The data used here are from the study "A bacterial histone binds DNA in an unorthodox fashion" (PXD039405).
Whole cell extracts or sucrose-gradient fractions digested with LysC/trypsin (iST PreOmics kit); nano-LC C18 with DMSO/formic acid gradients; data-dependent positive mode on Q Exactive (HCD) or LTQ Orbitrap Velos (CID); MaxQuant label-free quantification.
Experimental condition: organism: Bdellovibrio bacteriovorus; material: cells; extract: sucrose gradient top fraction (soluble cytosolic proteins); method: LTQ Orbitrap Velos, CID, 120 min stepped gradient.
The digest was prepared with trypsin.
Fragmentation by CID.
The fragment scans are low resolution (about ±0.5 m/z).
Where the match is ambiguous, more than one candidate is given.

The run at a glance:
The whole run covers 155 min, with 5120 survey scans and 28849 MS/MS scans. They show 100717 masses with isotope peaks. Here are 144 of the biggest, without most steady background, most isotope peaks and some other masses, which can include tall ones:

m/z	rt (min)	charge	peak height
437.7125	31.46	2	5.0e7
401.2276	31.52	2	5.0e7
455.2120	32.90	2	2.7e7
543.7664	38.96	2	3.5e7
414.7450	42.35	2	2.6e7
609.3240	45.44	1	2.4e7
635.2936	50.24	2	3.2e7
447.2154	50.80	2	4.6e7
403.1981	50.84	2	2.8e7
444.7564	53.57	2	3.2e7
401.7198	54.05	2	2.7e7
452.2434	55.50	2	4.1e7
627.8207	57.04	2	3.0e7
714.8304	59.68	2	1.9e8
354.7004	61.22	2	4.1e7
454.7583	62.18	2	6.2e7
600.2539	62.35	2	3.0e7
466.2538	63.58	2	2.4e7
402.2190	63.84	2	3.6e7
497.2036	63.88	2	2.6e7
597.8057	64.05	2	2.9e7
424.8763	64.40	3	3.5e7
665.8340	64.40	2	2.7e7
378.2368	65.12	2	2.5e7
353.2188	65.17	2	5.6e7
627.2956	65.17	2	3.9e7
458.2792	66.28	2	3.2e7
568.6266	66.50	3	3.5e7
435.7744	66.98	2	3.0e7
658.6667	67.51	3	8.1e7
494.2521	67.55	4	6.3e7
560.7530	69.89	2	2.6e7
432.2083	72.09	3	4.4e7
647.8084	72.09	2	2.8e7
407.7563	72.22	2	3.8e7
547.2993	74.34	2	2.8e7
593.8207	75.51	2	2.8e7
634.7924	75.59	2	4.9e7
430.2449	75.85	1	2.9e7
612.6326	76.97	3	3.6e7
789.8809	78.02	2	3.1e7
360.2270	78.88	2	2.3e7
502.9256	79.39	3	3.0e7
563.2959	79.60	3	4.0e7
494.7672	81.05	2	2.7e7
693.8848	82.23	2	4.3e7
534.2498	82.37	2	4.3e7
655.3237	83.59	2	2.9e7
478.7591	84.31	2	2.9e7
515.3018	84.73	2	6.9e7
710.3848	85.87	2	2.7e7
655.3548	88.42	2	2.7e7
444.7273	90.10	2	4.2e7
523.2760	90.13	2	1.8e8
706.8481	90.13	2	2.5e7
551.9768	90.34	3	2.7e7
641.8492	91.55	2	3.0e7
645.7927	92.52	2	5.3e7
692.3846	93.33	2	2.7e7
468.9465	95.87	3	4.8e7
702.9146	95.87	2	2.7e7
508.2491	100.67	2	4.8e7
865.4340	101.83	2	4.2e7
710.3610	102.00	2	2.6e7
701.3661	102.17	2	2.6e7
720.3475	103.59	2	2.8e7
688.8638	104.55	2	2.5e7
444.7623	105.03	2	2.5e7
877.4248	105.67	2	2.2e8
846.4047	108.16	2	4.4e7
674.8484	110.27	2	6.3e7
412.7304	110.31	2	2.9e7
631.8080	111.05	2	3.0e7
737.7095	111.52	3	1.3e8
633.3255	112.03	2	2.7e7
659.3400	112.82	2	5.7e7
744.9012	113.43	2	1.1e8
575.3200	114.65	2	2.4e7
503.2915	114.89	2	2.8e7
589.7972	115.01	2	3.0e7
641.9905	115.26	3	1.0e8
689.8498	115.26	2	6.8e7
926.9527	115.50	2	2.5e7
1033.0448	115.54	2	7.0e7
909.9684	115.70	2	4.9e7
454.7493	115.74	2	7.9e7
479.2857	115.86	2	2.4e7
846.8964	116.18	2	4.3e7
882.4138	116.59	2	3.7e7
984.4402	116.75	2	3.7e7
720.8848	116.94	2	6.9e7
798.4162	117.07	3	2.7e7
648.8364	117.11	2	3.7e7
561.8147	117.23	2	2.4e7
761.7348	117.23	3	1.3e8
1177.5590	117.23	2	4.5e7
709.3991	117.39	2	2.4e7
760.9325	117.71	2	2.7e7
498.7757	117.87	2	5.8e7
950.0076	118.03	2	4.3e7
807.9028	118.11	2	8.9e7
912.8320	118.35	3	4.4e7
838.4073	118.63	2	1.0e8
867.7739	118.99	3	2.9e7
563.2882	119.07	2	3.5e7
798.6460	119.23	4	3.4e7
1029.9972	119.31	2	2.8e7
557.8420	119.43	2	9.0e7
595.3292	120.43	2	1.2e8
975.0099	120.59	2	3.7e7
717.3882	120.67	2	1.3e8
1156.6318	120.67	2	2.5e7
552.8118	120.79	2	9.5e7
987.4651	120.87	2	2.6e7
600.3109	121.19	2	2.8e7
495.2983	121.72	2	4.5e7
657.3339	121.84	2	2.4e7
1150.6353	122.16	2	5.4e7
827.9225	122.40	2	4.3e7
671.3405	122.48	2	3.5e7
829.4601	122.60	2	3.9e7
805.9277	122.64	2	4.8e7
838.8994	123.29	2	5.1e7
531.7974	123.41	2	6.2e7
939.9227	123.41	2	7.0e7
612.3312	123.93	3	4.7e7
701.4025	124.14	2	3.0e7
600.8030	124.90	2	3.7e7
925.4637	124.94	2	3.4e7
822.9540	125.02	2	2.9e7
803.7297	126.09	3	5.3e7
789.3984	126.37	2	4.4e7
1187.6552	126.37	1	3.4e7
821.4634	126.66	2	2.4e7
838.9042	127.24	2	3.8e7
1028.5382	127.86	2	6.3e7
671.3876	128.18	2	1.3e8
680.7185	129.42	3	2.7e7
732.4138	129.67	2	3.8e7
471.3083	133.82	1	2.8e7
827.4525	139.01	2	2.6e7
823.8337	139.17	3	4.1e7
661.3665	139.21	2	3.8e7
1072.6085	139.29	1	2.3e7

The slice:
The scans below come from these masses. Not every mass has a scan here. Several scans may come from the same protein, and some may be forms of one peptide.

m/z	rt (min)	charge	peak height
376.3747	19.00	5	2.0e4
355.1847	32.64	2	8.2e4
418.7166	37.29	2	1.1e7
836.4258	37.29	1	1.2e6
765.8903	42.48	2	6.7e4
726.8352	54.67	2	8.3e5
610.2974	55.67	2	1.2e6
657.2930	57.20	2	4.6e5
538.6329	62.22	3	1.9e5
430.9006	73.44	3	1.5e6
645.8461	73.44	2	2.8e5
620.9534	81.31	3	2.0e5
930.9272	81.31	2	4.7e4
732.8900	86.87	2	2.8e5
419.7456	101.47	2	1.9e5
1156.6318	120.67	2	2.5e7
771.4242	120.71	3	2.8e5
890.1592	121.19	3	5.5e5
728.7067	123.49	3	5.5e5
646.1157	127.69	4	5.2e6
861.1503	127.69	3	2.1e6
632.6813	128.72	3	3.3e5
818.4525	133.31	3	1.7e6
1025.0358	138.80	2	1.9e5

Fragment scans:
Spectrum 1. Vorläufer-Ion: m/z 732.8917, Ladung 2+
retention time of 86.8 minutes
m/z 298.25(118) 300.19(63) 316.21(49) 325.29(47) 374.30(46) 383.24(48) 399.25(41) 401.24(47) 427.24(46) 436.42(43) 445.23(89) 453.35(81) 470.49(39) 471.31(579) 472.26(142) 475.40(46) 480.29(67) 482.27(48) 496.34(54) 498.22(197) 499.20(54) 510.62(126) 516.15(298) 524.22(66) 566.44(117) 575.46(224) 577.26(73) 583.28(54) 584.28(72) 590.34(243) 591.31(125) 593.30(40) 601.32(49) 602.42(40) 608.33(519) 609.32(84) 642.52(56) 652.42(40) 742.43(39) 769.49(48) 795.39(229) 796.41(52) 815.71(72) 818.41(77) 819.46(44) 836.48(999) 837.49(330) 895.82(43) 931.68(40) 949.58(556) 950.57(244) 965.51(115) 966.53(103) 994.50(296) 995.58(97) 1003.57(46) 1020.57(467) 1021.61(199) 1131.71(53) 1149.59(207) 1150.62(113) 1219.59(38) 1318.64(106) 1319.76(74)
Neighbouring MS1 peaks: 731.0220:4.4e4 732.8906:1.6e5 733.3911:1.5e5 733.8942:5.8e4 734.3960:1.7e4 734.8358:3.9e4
Call: DTVEAIIDHPQVK (confidence 0.99)
From: Methylmalonate-semialdehyde dehydrogenase (mmsA, Q6MMT9)
Ions assigned:
y7: 836.48
y4: 471.31
y8: 949.58
y5: 608.33
y9: 1020.57
y7 13C: 837.49
b5: 516.15
b9: 994.50
y8 13C: 950.57
y5-H2O: 590.34
y10^2+: 575.46
y10: 1149.59
y9 13C: 1021.61
b5-H2O: 498.22
y4 13C: 472.26
b3-H2O: 298.25
y10-H2O^2+: 566.44
y10 13C: 1150.62
b12: 1318.64
b9 13C: 995.58
b4: 445.23
y5 13C: 609.32
y4-H2O: 453.35
y7-H2O: 818.41
b12 13C: 1319.76
y10-H2O: 1131.71
b3: 316.21
y8^2+: 475.40
y3: 374.30
b4-H2O: 427.24
y9-NH3: 1003.57
b7: 742.43
b11: 1219.59

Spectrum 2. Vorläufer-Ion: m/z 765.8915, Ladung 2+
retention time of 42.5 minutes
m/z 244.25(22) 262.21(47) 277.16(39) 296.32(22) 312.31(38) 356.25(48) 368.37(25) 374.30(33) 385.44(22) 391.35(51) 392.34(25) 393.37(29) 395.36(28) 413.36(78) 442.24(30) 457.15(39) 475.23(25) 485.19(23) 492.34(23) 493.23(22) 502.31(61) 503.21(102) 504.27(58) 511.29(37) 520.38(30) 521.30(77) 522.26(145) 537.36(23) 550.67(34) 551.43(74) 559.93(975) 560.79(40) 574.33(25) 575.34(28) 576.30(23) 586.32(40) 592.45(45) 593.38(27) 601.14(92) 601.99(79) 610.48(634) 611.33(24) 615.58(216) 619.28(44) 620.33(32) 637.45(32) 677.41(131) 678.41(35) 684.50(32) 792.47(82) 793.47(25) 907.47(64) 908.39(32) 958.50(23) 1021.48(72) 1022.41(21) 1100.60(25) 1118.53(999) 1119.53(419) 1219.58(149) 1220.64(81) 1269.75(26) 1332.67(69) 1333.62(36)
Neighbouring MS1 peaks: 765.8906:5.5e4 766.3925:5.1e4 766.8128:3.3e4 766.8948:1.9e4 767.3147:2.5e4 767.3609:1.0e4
Call: VVLTPNDDTK[Carbamidomethyl]ESR (confidence 0.75) / something unlisted (confidence 0.25)
From: Large ribosomal subunit protein uL6 (rplF, Q6MJ27), if the peptide is right
Ions assigned:
y9: 1118.53
y9^2+: 559.93
y10^2+: 610.48
y9 13C: 1119.53
y10: 1219.58
y5: 677.41
y6: 792.47
y10 13C: 1220.64
b4: 413.36
y8: 1021.48
y11: 1332.67
y7: 907.47
y3: 391.35
y2: 262.21
b3: 312.31
y8^2+: 511.29
y11 13C: 1333.62
y5 13C: 678.41
y3-NH3: 374.30
y7 13C: 908.39
b4-H2O: 395.36
b11: 1269.75
y9-H2O: 1100.60
y6 13C: 793.47
b5-H2O: 492.34
y2-H2O: 244.25
y8 13C: 1022.41

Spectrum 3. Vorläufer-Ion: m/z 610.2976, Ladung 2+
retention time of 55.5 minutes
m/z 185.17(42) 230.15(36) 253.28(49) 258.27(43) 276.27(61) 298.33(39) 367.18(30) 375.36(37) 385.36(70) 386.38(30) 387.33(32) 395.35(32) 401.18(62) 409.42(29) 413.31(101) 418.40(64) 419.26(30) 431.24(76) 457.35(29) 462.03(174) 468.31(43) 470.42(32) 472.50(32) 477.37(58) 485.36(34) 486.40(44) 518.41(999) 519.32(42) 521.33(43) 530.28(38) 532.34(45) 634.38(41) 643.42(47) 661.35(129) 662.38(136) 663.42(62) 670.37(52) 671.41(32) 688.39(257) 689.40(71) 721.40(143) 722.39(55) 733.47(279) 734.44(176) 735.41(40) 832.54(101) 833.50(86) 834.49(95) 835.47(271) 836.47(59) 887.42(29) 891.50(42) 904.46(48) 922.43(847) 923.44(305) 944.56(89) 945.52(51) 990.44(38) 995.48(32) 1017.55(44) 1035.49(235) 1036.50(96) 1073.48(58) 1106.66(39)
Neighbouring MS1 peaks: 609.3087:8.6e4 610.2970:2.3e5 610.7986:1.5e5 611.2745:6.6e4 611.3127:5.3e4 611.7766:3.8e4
Call: LAISM[Oxidation]EPGEEK (confidence 0.99)
From: Type II secretion system protein GspH (Bd1590, Q6MMN6)
Ions assigned:
y9^2+: 518.41
y8: 922.43
y8 13C: 923.44
y7: 835.47
y6: 688.39
y9: 1035.49
y8^2+: 462.03
b6: 661.35
y9 13C: 1036.50
b9: 944.56
y6 13C: 689.40
b4: 385.36
y2: 276.27
y7 13C: 836.47
b10: 1073.48
y6-H2O: 670.37
b9 13C: 945.52
y8-H2O: 904.46
b6-H2O: 643.42
b5: 532.34
y9-H2O: 1017.55
y2-H2O: 258.27
b2: 185.17
b3: 298.33
y10: 1106.66
y3-H2O: 387.33

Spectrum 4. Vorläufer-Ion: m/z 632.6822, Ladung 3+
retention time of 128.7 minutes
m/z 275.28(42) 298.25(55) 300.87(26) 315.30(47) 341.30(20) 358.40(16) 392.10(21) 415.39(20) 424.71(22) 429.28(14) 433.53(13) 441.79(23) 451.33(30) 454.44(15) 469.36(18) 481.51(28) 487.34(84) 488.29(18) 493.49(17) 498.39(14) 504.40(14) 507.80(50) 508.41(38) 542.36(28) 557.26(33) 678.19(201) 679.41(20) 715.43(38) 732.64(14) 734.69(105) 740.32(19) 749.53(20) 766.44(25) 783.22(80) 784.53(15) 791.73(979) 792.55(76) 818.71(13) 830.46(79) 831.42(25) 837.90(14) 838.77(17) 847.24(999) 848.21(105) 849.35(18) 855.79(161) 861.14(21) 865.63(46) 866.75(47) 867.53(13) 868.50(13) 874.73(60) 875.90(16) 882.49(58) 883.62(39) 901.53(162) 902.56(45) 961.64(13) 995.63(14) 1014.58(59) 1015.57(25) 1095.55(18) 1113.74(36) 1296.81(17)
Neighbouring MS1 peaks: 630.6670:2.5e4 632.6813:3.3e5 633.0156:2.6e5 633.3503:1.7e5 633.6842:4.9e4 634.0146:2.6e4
Call: WQNILQVIADDLPDKK (confidence 0.99)
From: Class III signal peptide-containing protein (B9G79_05695, A0A1Z3N6L6)
Ions assigned:
y15-NH3^2+: 847.24
y14^2+: 791.73
y12^2+: 678.19
y8: 901.53
y15^2+: 855.79
y13^2+: 734.69
y4: 487.34
y7: 830.46
y9: 1014.58
b7: 882.49
b2-NH3: 298.25
y9^2+: 507.80
b2: 315.30
y8 13C: 902.56
y2: 275.28
b7 13C: 883.62
y6: 715.43
y10: 1113.74
y10^2+: 557.26
y8^2+: 451.33
b4: 542.36
y9 13C: 1015.57
y7 13C: 831.42
b6-NH3: 766.44
y4 13C: 488.29
b8: 995.63

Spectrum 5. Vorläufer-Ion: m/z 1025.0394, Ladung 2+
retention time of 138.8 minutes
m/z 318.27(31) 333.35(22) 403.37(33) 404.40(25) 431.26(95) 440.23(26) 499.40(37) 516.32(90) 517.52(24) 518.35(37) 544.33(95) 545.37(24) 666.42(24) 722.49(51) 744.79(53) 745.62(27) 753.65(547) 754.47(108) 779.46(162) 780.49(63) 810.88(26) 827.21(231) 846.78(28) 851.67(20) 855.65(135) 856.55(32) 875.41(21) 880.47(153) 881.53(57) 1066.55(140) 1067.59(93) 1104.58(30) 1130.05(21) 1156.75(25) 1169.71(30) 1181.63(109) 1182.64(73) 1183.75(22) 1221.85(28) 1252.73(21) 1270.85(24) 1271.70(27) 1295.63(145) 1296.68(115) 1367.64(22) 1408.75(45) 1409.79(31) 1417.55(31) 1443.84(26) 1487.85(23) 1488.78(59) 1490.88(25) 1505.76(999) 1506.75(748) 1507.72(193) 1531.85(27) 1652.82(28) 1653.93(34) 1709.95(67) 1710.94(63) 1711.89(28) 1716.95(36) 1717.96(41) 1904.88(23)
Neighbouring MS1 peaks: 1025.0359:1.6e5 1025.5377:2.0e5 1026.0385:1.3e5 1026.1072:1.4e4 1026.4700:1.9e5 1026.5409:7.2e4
Call: LILGFPLNDWTGGFNAWK (confidence 0.99)
From: Putative glycosyl transferase (Bd1561, Q6MMR3)
Ions assigned:
y13: 1505.76
y13 13C: 1506.75
y13^2+: 753.65
y14^2+: 827.21
y7: 779.46
y8: 880.47
y11: 1295.63
y9: 1066.55
y15^2+: 855.65
y11 13C: 1296.68
y10: 1181.63
b5: 544.33
y9 13C: 1067.59
a5: 516.32
y10 13C: 1182.64
y15: 1709.95
y15 13C: 1710.94
y7 13C: 780.49
y13-NH3: 1488.78
y8 13C: 881.53
y6: 722.49
y12: 1408.75
b16 13C: 1717.96
y4: 518.35
b16: 1716.95
y14 13C: 1653.93
y12 13C: 1409.79
b10: 1169.71
y14: 1652.82
b14: 1531.85
b5 13C: 545.37
b11: 1270.85
y13-H2O: 1487.85
y2: 333.35
b11-H2O: 1252.73
b8-NH3: 851.67

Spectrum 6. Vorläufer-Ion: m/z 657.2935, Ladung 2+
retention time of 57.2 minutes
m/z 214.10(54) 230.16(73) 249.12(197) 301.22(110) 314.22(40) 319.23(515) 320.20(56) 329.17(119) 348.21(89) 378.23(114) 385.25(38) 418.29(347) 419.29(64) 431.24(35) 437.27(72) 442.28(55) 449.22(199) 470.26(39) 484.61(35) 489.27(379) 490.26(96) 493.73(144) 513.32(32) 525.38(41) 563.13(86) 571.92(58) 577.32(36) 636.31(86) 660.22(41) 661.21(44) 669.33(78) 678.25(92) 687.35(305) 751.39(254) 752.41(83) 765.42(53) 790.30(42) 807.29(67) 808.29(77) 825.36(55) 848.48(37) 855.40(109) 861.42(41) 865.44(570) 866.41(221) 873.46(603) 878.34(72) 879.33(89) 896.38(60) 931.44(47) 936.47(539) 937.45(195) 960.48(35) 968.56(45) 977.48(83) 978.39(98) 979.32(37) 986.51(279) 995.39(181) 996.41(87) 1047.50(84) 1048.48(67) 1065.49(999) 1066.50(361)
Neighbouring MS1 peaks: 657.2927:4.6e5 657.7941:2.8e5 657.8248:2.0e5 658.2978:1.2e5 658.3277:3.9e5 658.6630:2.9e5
Call: TM[Oxidation]EANDFAVGSR (confidence 0.99)
From: Putative glycosyl transferase (Bd1561, Q6MMR3)
Ions assigned:
y10: 1065.49
y8: 865.44
y9: 936.47
y3: 319.23
y5: 489.27
y10 13C: 1066.50
y4: 418.29
y7: 751.39
y8 13C: 866.41
b4: 449.22
b2: 249.12
y9 13C: 937.45
b9: 995.39
b3: 378.23
y3-H2O: 301.22
b9-NH3: 978.39
y5 13C: 490.26
b6: 678.25
b8-NH3: 879.33
b9 13C: 996.41
b5: 563.13
y6: 636.31
y10-H2O: 1047.50
y7 13C: 752.41
b9-H2O: 977.48
b7-NH3: 808.29
b8-H2O: 878.34
b7-H2O: 807.29
y4 13C: 419.29
b8: 896.38
b7: 825.36
b6-NH3: 661.21
b6-H2O: 660.22
b9-NH3 13C: 979.32
y8-NH3: 848.48
b4-H2O: 431.24

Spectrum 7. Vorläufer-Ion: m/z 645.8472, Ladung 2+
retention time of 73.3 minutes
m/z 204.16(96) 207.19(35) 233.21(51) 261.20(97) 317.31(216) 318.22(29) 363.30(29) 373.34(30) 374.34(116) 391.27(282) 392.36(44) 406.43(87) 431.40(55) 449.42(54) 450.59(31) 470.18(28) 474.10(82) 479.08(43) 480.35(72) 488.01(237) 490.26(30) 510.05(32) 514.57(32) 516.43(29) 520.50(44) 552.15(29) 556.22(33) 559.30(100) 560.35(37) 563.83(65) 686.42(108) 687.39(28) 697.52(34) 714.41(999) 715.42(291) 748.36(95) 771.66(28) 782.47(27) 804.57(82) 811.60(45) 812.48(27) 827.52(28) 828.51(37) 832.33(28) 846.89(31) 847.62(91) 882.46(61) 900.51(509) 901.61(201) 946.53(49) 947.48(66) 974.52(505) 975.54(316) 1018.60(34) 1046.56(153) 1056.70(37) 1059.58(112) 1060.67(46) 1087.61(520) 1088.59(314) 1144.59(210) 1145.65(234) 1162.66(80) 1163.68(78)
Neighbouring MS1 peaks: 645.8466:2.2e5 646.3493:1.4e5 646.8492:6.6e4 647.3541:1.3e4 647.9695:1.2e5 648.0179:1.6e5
Call: SFRPPEPYLGK (confidence 0.99)
From: Large ribosomal subunit protein uL6 (rplF, Q6MJ27)
Ions assigned:
b6: 714.41
b9: 1087.61
y8: 900.51
b8: 974.52
b8 13C: 975.54
b9 13C: 1088.59
b6 13C: 715.42
b3: 391.27
b8^2+: 488.01
y3: 317.31
b10: 1144.59
y8 13C: 901.61
b3-NH3: 374.34
a9: 1059.58
a6: 686.42
y2: 204.16
b7^2+: 406.43
y4: 480.35
y8-H2O: 882.46
a8: 946.53
b7: 811.60
b3 13C: 392.36
y9: 1056.70
a2: 207.19
b6-NH3: 697.52
b3-H2O: 373.34
a3: 363.30
b7 13C: 812.48

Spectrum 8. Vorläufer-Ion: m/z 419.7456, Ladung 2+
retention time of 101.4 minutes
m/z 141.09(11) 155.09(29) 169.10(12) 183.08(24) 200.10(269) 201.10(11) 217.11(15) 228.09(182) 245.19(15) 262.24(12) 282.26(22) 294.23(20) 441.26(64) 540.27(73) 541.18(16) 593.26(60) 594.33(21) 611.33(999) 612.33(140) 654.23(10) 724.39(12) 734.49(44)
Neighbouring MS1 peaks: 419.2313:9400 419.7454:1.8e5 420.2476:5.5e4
Call: NIAVFFK (confidence 0.99)
From: Uncharacterized protein (Bd3641, Q6MHB0)
Ions assigned:
y5: 611.33
a2: 200.10
b2: 228.09
y5 13C: 612.33
y4: 540.27
y3: 441.26
y5-H2O: 593.26
b3-NH3: 282.26
y2: 294.23
y4 13C: 541.18

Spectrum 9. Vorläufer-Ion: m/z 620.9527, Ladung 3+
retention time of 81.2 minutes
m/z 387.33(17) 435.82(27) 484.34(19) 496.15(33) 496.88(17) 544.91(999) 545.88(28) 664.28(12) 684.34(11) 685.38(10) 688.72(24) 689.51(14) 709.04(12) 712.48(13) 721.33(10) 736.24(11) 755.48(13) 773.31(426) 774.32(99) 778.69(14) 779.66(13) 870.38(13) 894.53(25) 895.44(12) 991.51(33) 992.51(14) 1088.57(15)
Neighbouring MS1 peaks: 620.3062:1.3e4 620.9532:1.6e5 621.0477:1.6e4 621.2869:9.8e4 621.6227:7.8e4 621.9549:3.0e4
Call: DRDEEGAPPPLFQM[Oxidation]DK (confidence 0.90)
From: Type II secretion system protein GspH (Bd1590, Q6MMN6)
Ions assigned:
y9^2+: 544.91
b7: 773.31
b7 13C: 774.32
y8^2+: 496.15
y8: 991.51
b8^2+: 435.82
y7: 894.53
y9: 1088.57
y8 13C: 992.51
b8: 870.38
y7 13C: 895.44

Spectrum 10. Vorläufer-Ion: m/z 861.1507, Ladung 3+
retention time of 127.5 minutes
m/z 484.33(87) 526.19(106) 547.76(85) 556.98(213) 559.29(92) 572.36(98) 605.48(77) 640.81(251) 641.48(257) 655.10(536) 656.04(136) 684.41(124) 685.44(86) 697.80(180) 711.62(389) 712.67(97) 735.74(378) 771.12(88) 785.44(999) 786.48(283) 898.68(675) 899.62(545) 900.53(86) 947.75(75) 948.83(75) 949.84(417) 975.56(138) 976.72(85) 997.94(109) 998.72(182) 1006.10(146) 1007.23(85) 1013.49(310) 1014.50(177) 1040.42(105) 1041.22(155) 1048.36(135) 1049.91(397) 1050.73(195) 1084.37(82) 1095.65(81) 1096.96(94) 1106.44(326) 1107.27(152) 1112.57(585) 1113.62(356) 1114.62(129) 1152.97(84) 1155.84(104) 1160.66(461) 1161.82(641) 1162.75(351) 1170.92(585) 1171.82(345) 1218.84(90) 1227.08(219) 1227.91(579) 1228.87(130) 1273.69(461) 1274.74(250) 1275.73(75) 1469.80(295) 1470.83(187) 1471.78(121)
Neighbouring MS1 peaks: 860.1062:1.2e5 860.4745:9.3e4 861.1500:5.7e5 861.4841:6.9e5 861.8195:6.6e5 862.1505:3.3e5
Call: KLELSLGFSHPVIFDIPEGIEIK (confidence 0.99)
From: Large ribosomal subunit protein uL6 (rplF, Q6MJ27)
Ions assigned:
y7: 785.44
y8 or b16^2+: 898.68
b21^2+: 1161.82
b10: 1112.57
y21^2+: 1170.92
b12^2+: 655.10
y11: 1273.69
y10: 1160.66
y17^2+: 949.84
y19^2+: 1049.91
b13^2+: 711.62
y13^2+: 735.74
b10 13C: 1113.62
y20^2+: 1106.44
y9: 1013.49
y13: 1469.80
y7 13C: 786.48
y11 13C: 1274.74
y22^2+: 1227.08
b10^2+: 556.98
y13 13C: 1470.83
y9 13C: 1014.50
y18^2+: 1006.10
b9: 975.56
b6: 684.41
b19^2+ or y19-H2O^2+: 1040.42
b20^2+ or y20-H2O^2+: 1096.96
y5: 559.29
b4: 484.33
b9 13C: 976.72
b10-NH3: 1095.65
b11^2+: 605.48
b17^2+: 947.75

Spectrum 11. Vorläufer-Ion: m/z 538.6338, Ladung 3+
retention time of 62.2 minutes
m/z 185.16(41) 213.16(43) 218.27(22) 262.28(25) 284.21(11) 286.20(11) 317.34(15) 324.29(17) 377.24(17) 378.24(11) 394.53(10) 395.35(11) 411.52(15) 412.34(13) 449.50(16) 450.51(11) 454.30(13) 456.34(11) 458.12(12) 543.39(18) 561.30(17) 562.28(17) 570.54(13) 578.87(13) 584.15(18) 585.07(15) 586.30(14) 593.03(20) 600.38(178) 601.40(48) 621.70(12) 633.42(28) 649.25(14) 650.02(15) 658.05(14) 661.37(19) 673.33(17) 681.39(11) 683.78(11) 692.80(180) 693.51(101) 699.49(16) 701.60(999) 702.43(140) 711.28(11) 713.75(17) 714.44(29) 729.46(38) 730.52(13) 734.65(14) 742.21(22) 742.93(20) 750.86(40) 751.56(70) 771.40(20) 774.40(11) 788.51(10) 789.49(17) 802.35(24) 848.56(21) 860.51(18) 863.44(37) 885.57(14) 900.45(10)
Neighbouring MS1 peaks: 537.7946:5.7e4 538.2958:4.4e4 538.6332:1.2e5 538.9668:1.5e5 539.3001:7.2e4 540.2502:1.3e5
Call: LVSREEGNEGILVAK (confidence 0.99)
From: Class III signal peptide-containing protein (B9G79_05695, A0A1Z3N6L6)
Ions assigned:
y13^2+: 701.60
y13-NH3^2+ or y13-H2O^2+: 692.80
y6: 600.38
y6 13C: 601.40
b2: 213.16
a2: 185.16
y14^2+: 750.86
y7: 729.46
b6: 714.44
y2: 218.27
b7: 771.40
b11^2+: 593.03
y7 13C: 730.52

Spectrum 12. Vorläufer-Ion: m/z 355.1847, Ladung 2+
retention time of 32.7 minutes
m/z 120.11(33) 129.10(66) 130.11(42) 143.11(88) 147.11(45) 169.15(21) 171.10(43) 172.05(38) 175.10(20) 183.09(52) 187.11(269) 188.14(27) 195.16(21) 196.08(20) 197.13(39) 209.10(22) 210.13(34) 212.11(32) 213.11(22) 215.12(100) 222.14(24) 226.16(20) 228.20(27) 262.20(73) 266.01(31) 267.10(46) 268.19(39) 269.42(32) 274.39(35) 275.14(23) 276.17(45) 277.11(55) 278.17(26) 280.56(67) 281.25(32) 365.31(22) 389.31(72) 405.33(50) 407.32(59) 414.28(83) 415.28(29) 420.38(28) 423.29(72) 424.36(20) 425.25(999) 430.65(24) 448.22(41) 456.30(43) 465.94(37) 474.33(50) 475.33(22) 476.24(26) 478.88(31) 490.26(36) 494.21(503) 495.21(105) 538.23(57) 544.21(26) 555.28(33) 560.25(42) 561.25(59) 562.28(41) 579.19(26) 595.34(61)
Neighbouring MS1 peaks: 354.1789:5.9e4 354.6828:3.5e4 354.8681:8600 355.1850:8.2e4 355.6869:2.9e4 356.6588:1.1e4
Call: GGGIYSR (confidence 0.80) / something unlisted (confidence 0.20)
From: Putative glycosyl transferase (Bd1561, Q6MMR3), if the peptide is right
Ions assigned:
y3: 425.25
y2: 262.20
y5: 595.34
b5: 448.22
y1: 175.10

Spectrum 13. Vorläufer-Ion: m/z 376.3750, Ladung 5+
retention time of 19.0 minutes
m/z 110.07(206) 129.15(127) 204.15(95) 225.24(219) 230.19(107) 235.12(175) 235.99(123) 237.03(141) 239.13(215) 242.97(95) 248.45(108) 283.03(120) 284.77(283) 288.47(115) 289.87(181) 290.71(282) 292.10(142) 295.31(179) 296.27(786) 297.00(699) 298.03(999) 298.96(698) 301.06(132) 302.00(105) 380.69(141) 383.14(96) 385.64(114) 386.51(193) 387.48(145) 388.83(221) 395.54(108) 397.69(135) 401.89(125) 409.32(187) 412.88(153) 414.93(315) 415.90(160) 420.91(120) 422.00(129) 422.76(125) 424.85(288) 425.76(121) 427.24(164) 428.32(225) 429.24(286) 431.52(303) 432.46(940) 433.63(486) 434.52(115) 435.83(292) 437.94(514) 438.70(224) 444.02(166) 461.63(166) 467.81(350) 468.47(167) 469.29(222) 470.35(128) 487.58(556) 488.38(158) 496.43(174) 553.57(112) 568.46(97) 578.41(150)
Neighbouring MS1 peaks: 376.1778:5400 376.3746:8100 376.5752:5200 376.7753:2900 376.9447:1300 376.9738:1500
Call: unidentified

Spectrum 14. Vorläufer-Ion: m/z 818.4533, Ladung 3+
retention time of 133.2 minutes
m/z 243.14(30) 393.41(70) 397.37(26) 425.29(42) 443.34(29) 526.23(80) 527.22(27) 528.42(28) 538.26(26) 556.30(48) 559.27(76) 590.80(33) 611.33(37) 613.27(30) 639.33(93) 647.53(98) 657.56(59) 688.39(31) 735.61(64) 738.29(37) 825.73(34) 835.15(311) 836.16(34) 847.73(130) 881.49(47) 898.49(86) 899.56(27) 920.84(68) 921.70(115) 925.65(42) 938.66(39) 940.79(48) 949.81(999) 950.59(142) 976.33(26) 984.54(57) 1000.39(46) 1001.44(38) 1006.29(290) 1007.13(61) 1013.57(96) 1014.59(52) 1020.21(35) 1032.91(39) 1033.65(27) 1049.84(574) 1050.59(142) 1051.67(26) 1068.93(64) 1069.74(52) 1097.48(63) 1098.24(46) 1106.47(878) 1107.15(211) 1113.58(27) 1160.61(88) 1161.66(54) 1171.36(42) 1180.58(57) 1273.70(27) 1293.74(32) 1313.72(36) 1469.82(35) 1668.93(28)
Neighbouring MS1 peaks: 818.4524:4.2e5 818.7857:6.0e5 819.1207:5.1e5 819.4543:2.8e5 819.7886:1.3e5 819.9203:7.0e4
Against scan 10, the neutral mass is about 128.09 Da lighter. Recurring here: that scan's y10, y11, y13, y13^2+, y17^2+, y18^2+, y19^2+ and y20^2+. Shifted by that mass, divided by the ion's charge: that scan's b6 to 556.30 (b5 here), b10 to 984.54 (b9 here), b12^2+ to 590.80 (b11^2+ here), b13^2+ to 647.53 (b12^2+ here).
Call: LELSLGFSHPVIFDIPEGIEIK (confidence 0.99)
From: Large ribosomal subunit protein uL6 (rplF, Q6MJ27)
Ions assigned:
y17^2+: 949.81
y20^2+: 1106.47
y19^2+: 1049.84
b15^2+: 835.15
y18^2+: 1006.29
y15^2+: 847.73
b12^2+: 647.53
y9: 1013.57
y10: 1160.61
y8: 898.49
y5: 559.27
y7^2+: 393.41
y13^2+: 735.61
b9: 984.54
b11: 1180.58
y9 13C: 1014.59
b5: 556.30
y8-NH3: 881.49
b4-H2O: 425.29
y13: 1469.82
b11^2+: 590.80
b12: 1293.74
y6: 688.39
b6: 613.27
b4: 443.34
b15: 1668.93
y8 13C: 899.56
y11: 1273.70
b5-H2O: 538.26

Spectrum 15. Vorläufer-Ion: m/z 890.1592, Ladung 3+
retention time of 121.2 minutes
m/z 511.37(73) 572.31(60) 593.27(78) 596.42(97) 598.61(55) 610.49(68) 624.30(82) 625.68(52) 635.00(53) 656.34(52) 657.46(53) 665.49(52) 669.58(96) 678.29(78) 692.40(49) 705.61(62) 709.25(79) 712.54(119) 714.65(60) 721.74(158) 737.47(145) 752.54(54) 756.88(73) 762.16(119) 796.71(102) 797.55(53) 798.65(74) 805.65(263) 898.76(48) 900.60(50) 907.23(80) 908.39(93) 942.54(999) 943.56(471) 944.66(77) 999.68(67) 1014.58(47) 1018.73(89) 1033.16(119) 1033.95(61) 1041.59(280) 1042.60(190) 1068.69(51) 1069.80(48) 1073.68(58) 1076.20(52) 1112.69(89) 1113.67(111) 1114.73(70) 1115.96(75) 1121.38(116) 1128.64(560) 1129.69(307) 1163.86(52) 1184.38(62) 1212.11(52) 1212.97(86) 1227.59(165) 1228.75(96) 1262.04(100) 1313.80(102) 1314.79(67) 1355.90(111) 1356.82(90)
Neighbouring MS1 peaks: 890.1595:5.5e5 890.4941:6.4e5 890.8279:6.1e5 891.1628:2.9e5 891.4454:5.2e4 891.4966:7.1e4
Call: IGK[Carboxymethyl]APVIFDNTVQVSVSPANEVVVK (confidence 0.70) / something unlisted (confidence 0.30)
From: Large ribosomal subunit protein uL6 (rplF, Q6MJ27), if the peptide is right
Ions assigned:
y9: 942.54
y11: 1128.64
y9 13C: 943.56
y11 13C: 1129.69
y10: 1041.59
b15-H2O^2+: 805.65
y10 13C: 1042.60
y12: 1227.59
b13^2+: 721.74
b7: 737.47
b13-H2O^2+: 712.54
b14-H2O^2+: 762.16
y21^2+: 1121.38
y13: 1355.90
b10: 1113.67
b12: 1313.80
b24^2+: 1262.04
a6: 596.42
y13-H2O^2+: 669.58
y12 13C: 1228.75
y13 13C: 1356.82
b6: 624.30
b10 13C: 1114.73
b9: 999.68
b12 13C: 1314.79
b12^2+: 657.46
b23^2+: 1212.11

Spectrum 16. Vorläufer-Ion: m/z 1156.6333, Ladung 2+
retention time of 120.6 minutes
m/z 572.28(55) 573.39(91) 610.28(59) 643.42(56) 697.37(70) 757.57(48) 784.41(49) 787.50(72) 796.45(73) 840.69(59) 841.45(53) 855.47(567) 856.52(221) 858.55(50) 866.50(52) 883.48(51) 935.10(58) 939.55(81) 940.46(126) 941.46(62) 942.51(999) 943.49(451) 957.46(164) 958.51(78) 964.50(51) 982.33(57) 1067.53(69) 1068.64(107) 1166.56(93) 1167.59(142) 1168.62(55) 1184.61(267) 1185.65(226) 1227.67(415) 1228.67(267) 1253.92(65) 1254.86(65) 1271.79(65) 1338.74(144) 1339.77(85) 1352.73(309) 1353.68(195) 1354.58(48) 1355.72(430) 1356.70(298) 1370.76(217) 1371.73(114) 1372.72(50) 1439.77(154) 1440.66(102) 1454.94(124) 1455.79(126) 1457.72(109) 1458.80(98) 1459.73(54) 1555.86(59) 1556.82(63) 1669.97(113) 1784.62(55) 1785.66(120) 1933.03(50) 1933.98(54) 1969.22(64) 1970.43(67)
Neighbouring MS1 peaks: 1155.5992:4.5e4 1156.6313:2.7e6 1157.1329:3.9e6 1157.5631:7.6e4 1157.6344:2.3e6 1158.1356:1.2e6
Call: APVIFDNTVQVSVSPANEVVVK (confidence 0.99)
From: Large ribosomal subunit protein uL6 (rplF, Q6MJ27)
Ions assigned:
y9: 942.51
y8: 855.47
y9 13C: 943.49
y13: 1355.72
y12: 1227.67
b13-H2O: 1352.73
y13 13C: 1356.70
b11: 1184.61
y12 13C: 1228.67
b11 13C: 1185.65
y8 13C: 856.52
b13: 1370.76
b9: 957.46
b14-H2O: 1439.77
y13-NH3: 1338.74
b11-NH3: 1167.59
b9-NH3: 940.46
y14 13C: 1455.79
y14: 1454.94
b13 13C: 1371.73
y16: 1669.97
b14: 1457.72
b10-NH3: 1068.64
b14-H2O 13C: 1440.66
b14 13C: 1458.80
b11-H2O: 1166.56
y5: 573.39
y13-NH3 13C: 1339.77
b9-H2O: 939.55
b9 13C: 958.51
b10-H2O: 1067.53
b12: 1271.79
y15 13C: 1556.82
b9-NH3 13C: 941.46
y15: 1555.86
b6: 643.42
b11-NH3 13C: 1168.62
b8: 858.55

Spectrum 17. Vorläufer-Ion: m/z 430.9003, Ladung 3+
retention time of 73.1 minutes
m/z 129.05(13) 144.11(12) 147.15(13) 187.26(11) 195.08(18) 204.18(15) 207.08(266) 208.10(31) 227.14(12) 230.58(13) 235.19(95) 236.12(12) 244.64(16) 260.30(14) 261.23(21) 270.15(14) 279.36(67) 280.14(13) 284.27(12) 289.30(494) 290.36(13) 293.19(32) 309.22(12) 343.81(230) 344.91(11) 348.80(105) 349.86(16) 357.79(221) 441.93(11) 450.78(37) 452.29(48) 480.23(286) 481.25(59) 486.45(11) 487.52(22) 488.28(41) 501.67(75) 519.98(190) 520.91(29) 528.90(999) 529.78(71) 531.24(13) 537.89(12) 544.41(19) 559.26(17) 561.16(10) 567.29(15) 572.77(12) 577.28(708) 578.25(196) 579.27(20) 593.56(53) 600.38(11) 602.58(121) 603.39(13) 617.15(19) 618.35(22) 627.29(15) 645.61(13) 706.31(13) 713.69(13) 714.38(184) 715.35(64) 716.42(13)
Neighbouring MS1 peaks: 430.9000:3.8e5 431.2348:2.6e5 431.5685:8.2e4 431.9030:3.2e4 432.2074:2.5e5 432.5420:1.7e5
Call: SFRPPEPYLGK (confidence 0.99)
From: Large ribosomal subunit protein uL6 (rplF, Q6MJ27)
Ions assigned:
y9^2+: 528.90
y5: 577.28
y5^2+: 289.30
y4: 480.23
a2: 207.08
b6^2+: 357.79
y5 13C: 578.25
y9-H2O^2+: 519.98
b6: 714.38
y10^2+: 602.58
b6-H2O^2+: 348.80
b2: 235.19
b6 13C: 715.35
y4 13C: 481.25
b4: 488.28
y8^2+: 450.78
b5^2+: 293.19

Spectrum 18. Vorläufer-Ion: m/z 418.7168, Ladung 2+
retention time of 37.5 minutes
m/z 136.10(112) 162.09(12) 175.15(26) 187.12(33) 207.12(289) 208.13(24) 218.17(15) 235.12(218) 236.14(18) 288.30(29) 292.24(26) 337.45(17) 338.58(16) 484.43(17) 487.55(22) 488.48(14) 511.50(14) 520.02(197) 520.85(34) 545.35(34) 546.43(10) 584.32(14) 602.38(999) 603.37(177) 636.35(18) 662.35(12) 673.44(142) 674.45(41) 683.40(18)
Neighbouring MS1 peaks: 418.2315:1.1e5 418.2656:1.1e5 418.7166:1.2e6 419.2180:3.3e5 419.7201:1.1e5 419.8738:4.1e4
Call: YAGEQIR (confidence 0.99)
From: Large ribosomal subunit protein uL6 (rplF, Q6MJ27)
Ions assigned:
y5: 602.38
a2: 207.12
b2: 235.12
y5 13C: 603.37
y6: 673.44
y6 13C: 674.45
y4: 545.35
y2: 288.30
y1: 175.15
b3: 292.24
b6: 662.35
y4 13C: 546.43

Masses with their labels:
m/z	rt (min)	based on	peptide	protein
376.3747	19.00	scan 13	unassigned	-
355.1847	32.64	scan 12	GGGIYSR (uncertain)	Putative glycosyl transferase (Q6MMR3), if the peptide is right
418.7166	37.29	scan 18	YAGEQIR	rplF
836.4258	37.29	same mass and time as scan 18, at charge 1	YAGEQIR	rplF
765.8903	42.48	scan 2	VVLTPNDDTK[Carbamidomethyl]ESR (uncertain)	rplF, if the peptide is right
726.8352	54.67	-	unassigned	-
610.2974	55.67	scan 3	LAISM[Oxidation]EPGEEK	Type II secretion system protein GspH (Q6MMN6)
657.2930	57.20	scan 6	TM[Oxidation]EANDFAVGSR	Putative glycosyl transferase (Q6MMR3)
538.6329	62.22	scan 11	LVSREEGNEGILVAK	Class III signal peptide-containing protein (A0A1Z3N6L6)
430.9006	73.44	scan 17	SFRPPEPYLGK	rplF
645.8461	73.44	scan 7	SFRPPEPYLGK	rplF
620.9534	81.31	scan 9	DRDEEGAPPPLFQM[Oxidation]DK	Type II secretion system protein GspH (Q6MMN6)
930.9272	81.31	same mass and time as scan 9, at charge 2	DRDEEGAPPPLFQM[Oxidation]DK	Type II secretion system protein GspH (Q6MMN6)
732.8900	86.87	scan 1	DTVEAIIDHPQVK	mmsA
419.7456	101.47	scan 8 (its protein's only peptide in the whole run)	NIAVFFK	Uncharacterized protein (Q6MHB0) (rests on one peptide)
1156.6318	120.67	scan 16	APVIFDNTVQVSVSPANEVVVK	rplF
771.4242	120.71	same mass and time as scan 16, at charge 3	APVIFDNTVQVSVSPANEVVVK	rplF
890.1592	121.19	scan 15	IGK[Carboxymethyl]APVIFDNTVQVSVSPANEVVVK (uncertain)	rplF, if the peptide is right
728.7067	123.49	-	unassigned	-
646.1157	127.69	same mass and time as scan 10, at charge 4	KLELSLGFSHPVIFDIPEGIEIK	rplF
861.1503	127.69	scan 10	KLELSLGFSHPVIFDIPEGIEIK	rplF
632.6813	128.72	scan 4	WQNILQVIADDLPDKK	Class III signal peptide-containing protein (A0A1Z3N6L6)
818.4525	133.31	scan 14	LELSLGFSHPVIFDIPEGIEIK	rplF
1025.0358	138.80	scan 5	LILGFPLNDWTGGFNAWK	Putative glycosyl transferase (Q6MMR3)

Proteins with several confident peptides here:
- Scans 3 and 9: 2 peptides of Type II secretion system protein GspH (Bd1590, Q6MMN6). These scans cover residues 65-75 and 97-112 of its 194 residues.
- Scans 4 and 11: 2 peptides of Class III signal peptide-containing protein (B9G79_05695, A0A1Z3N6L6). These scans cover residues 29-59 of its 59 residues.
- Scans 5 and 6: 2 peptides of Putative glycosyl transferase (Bd1561, Q6MMR3). These scans cover residues 107-118 and 145-162 of its 231 residues. Scan 12 may belong here too.
- Scans 7, 10, 14, 16, 17 and 18: 5 peptides of Large ribosomal subunit protein uL6 (rplF, Q6MJ27). These scans cover residues 7-28, 103-125, 151-161 and 165-171 of its 180 residues. Scans 2 and 15 may belong here too.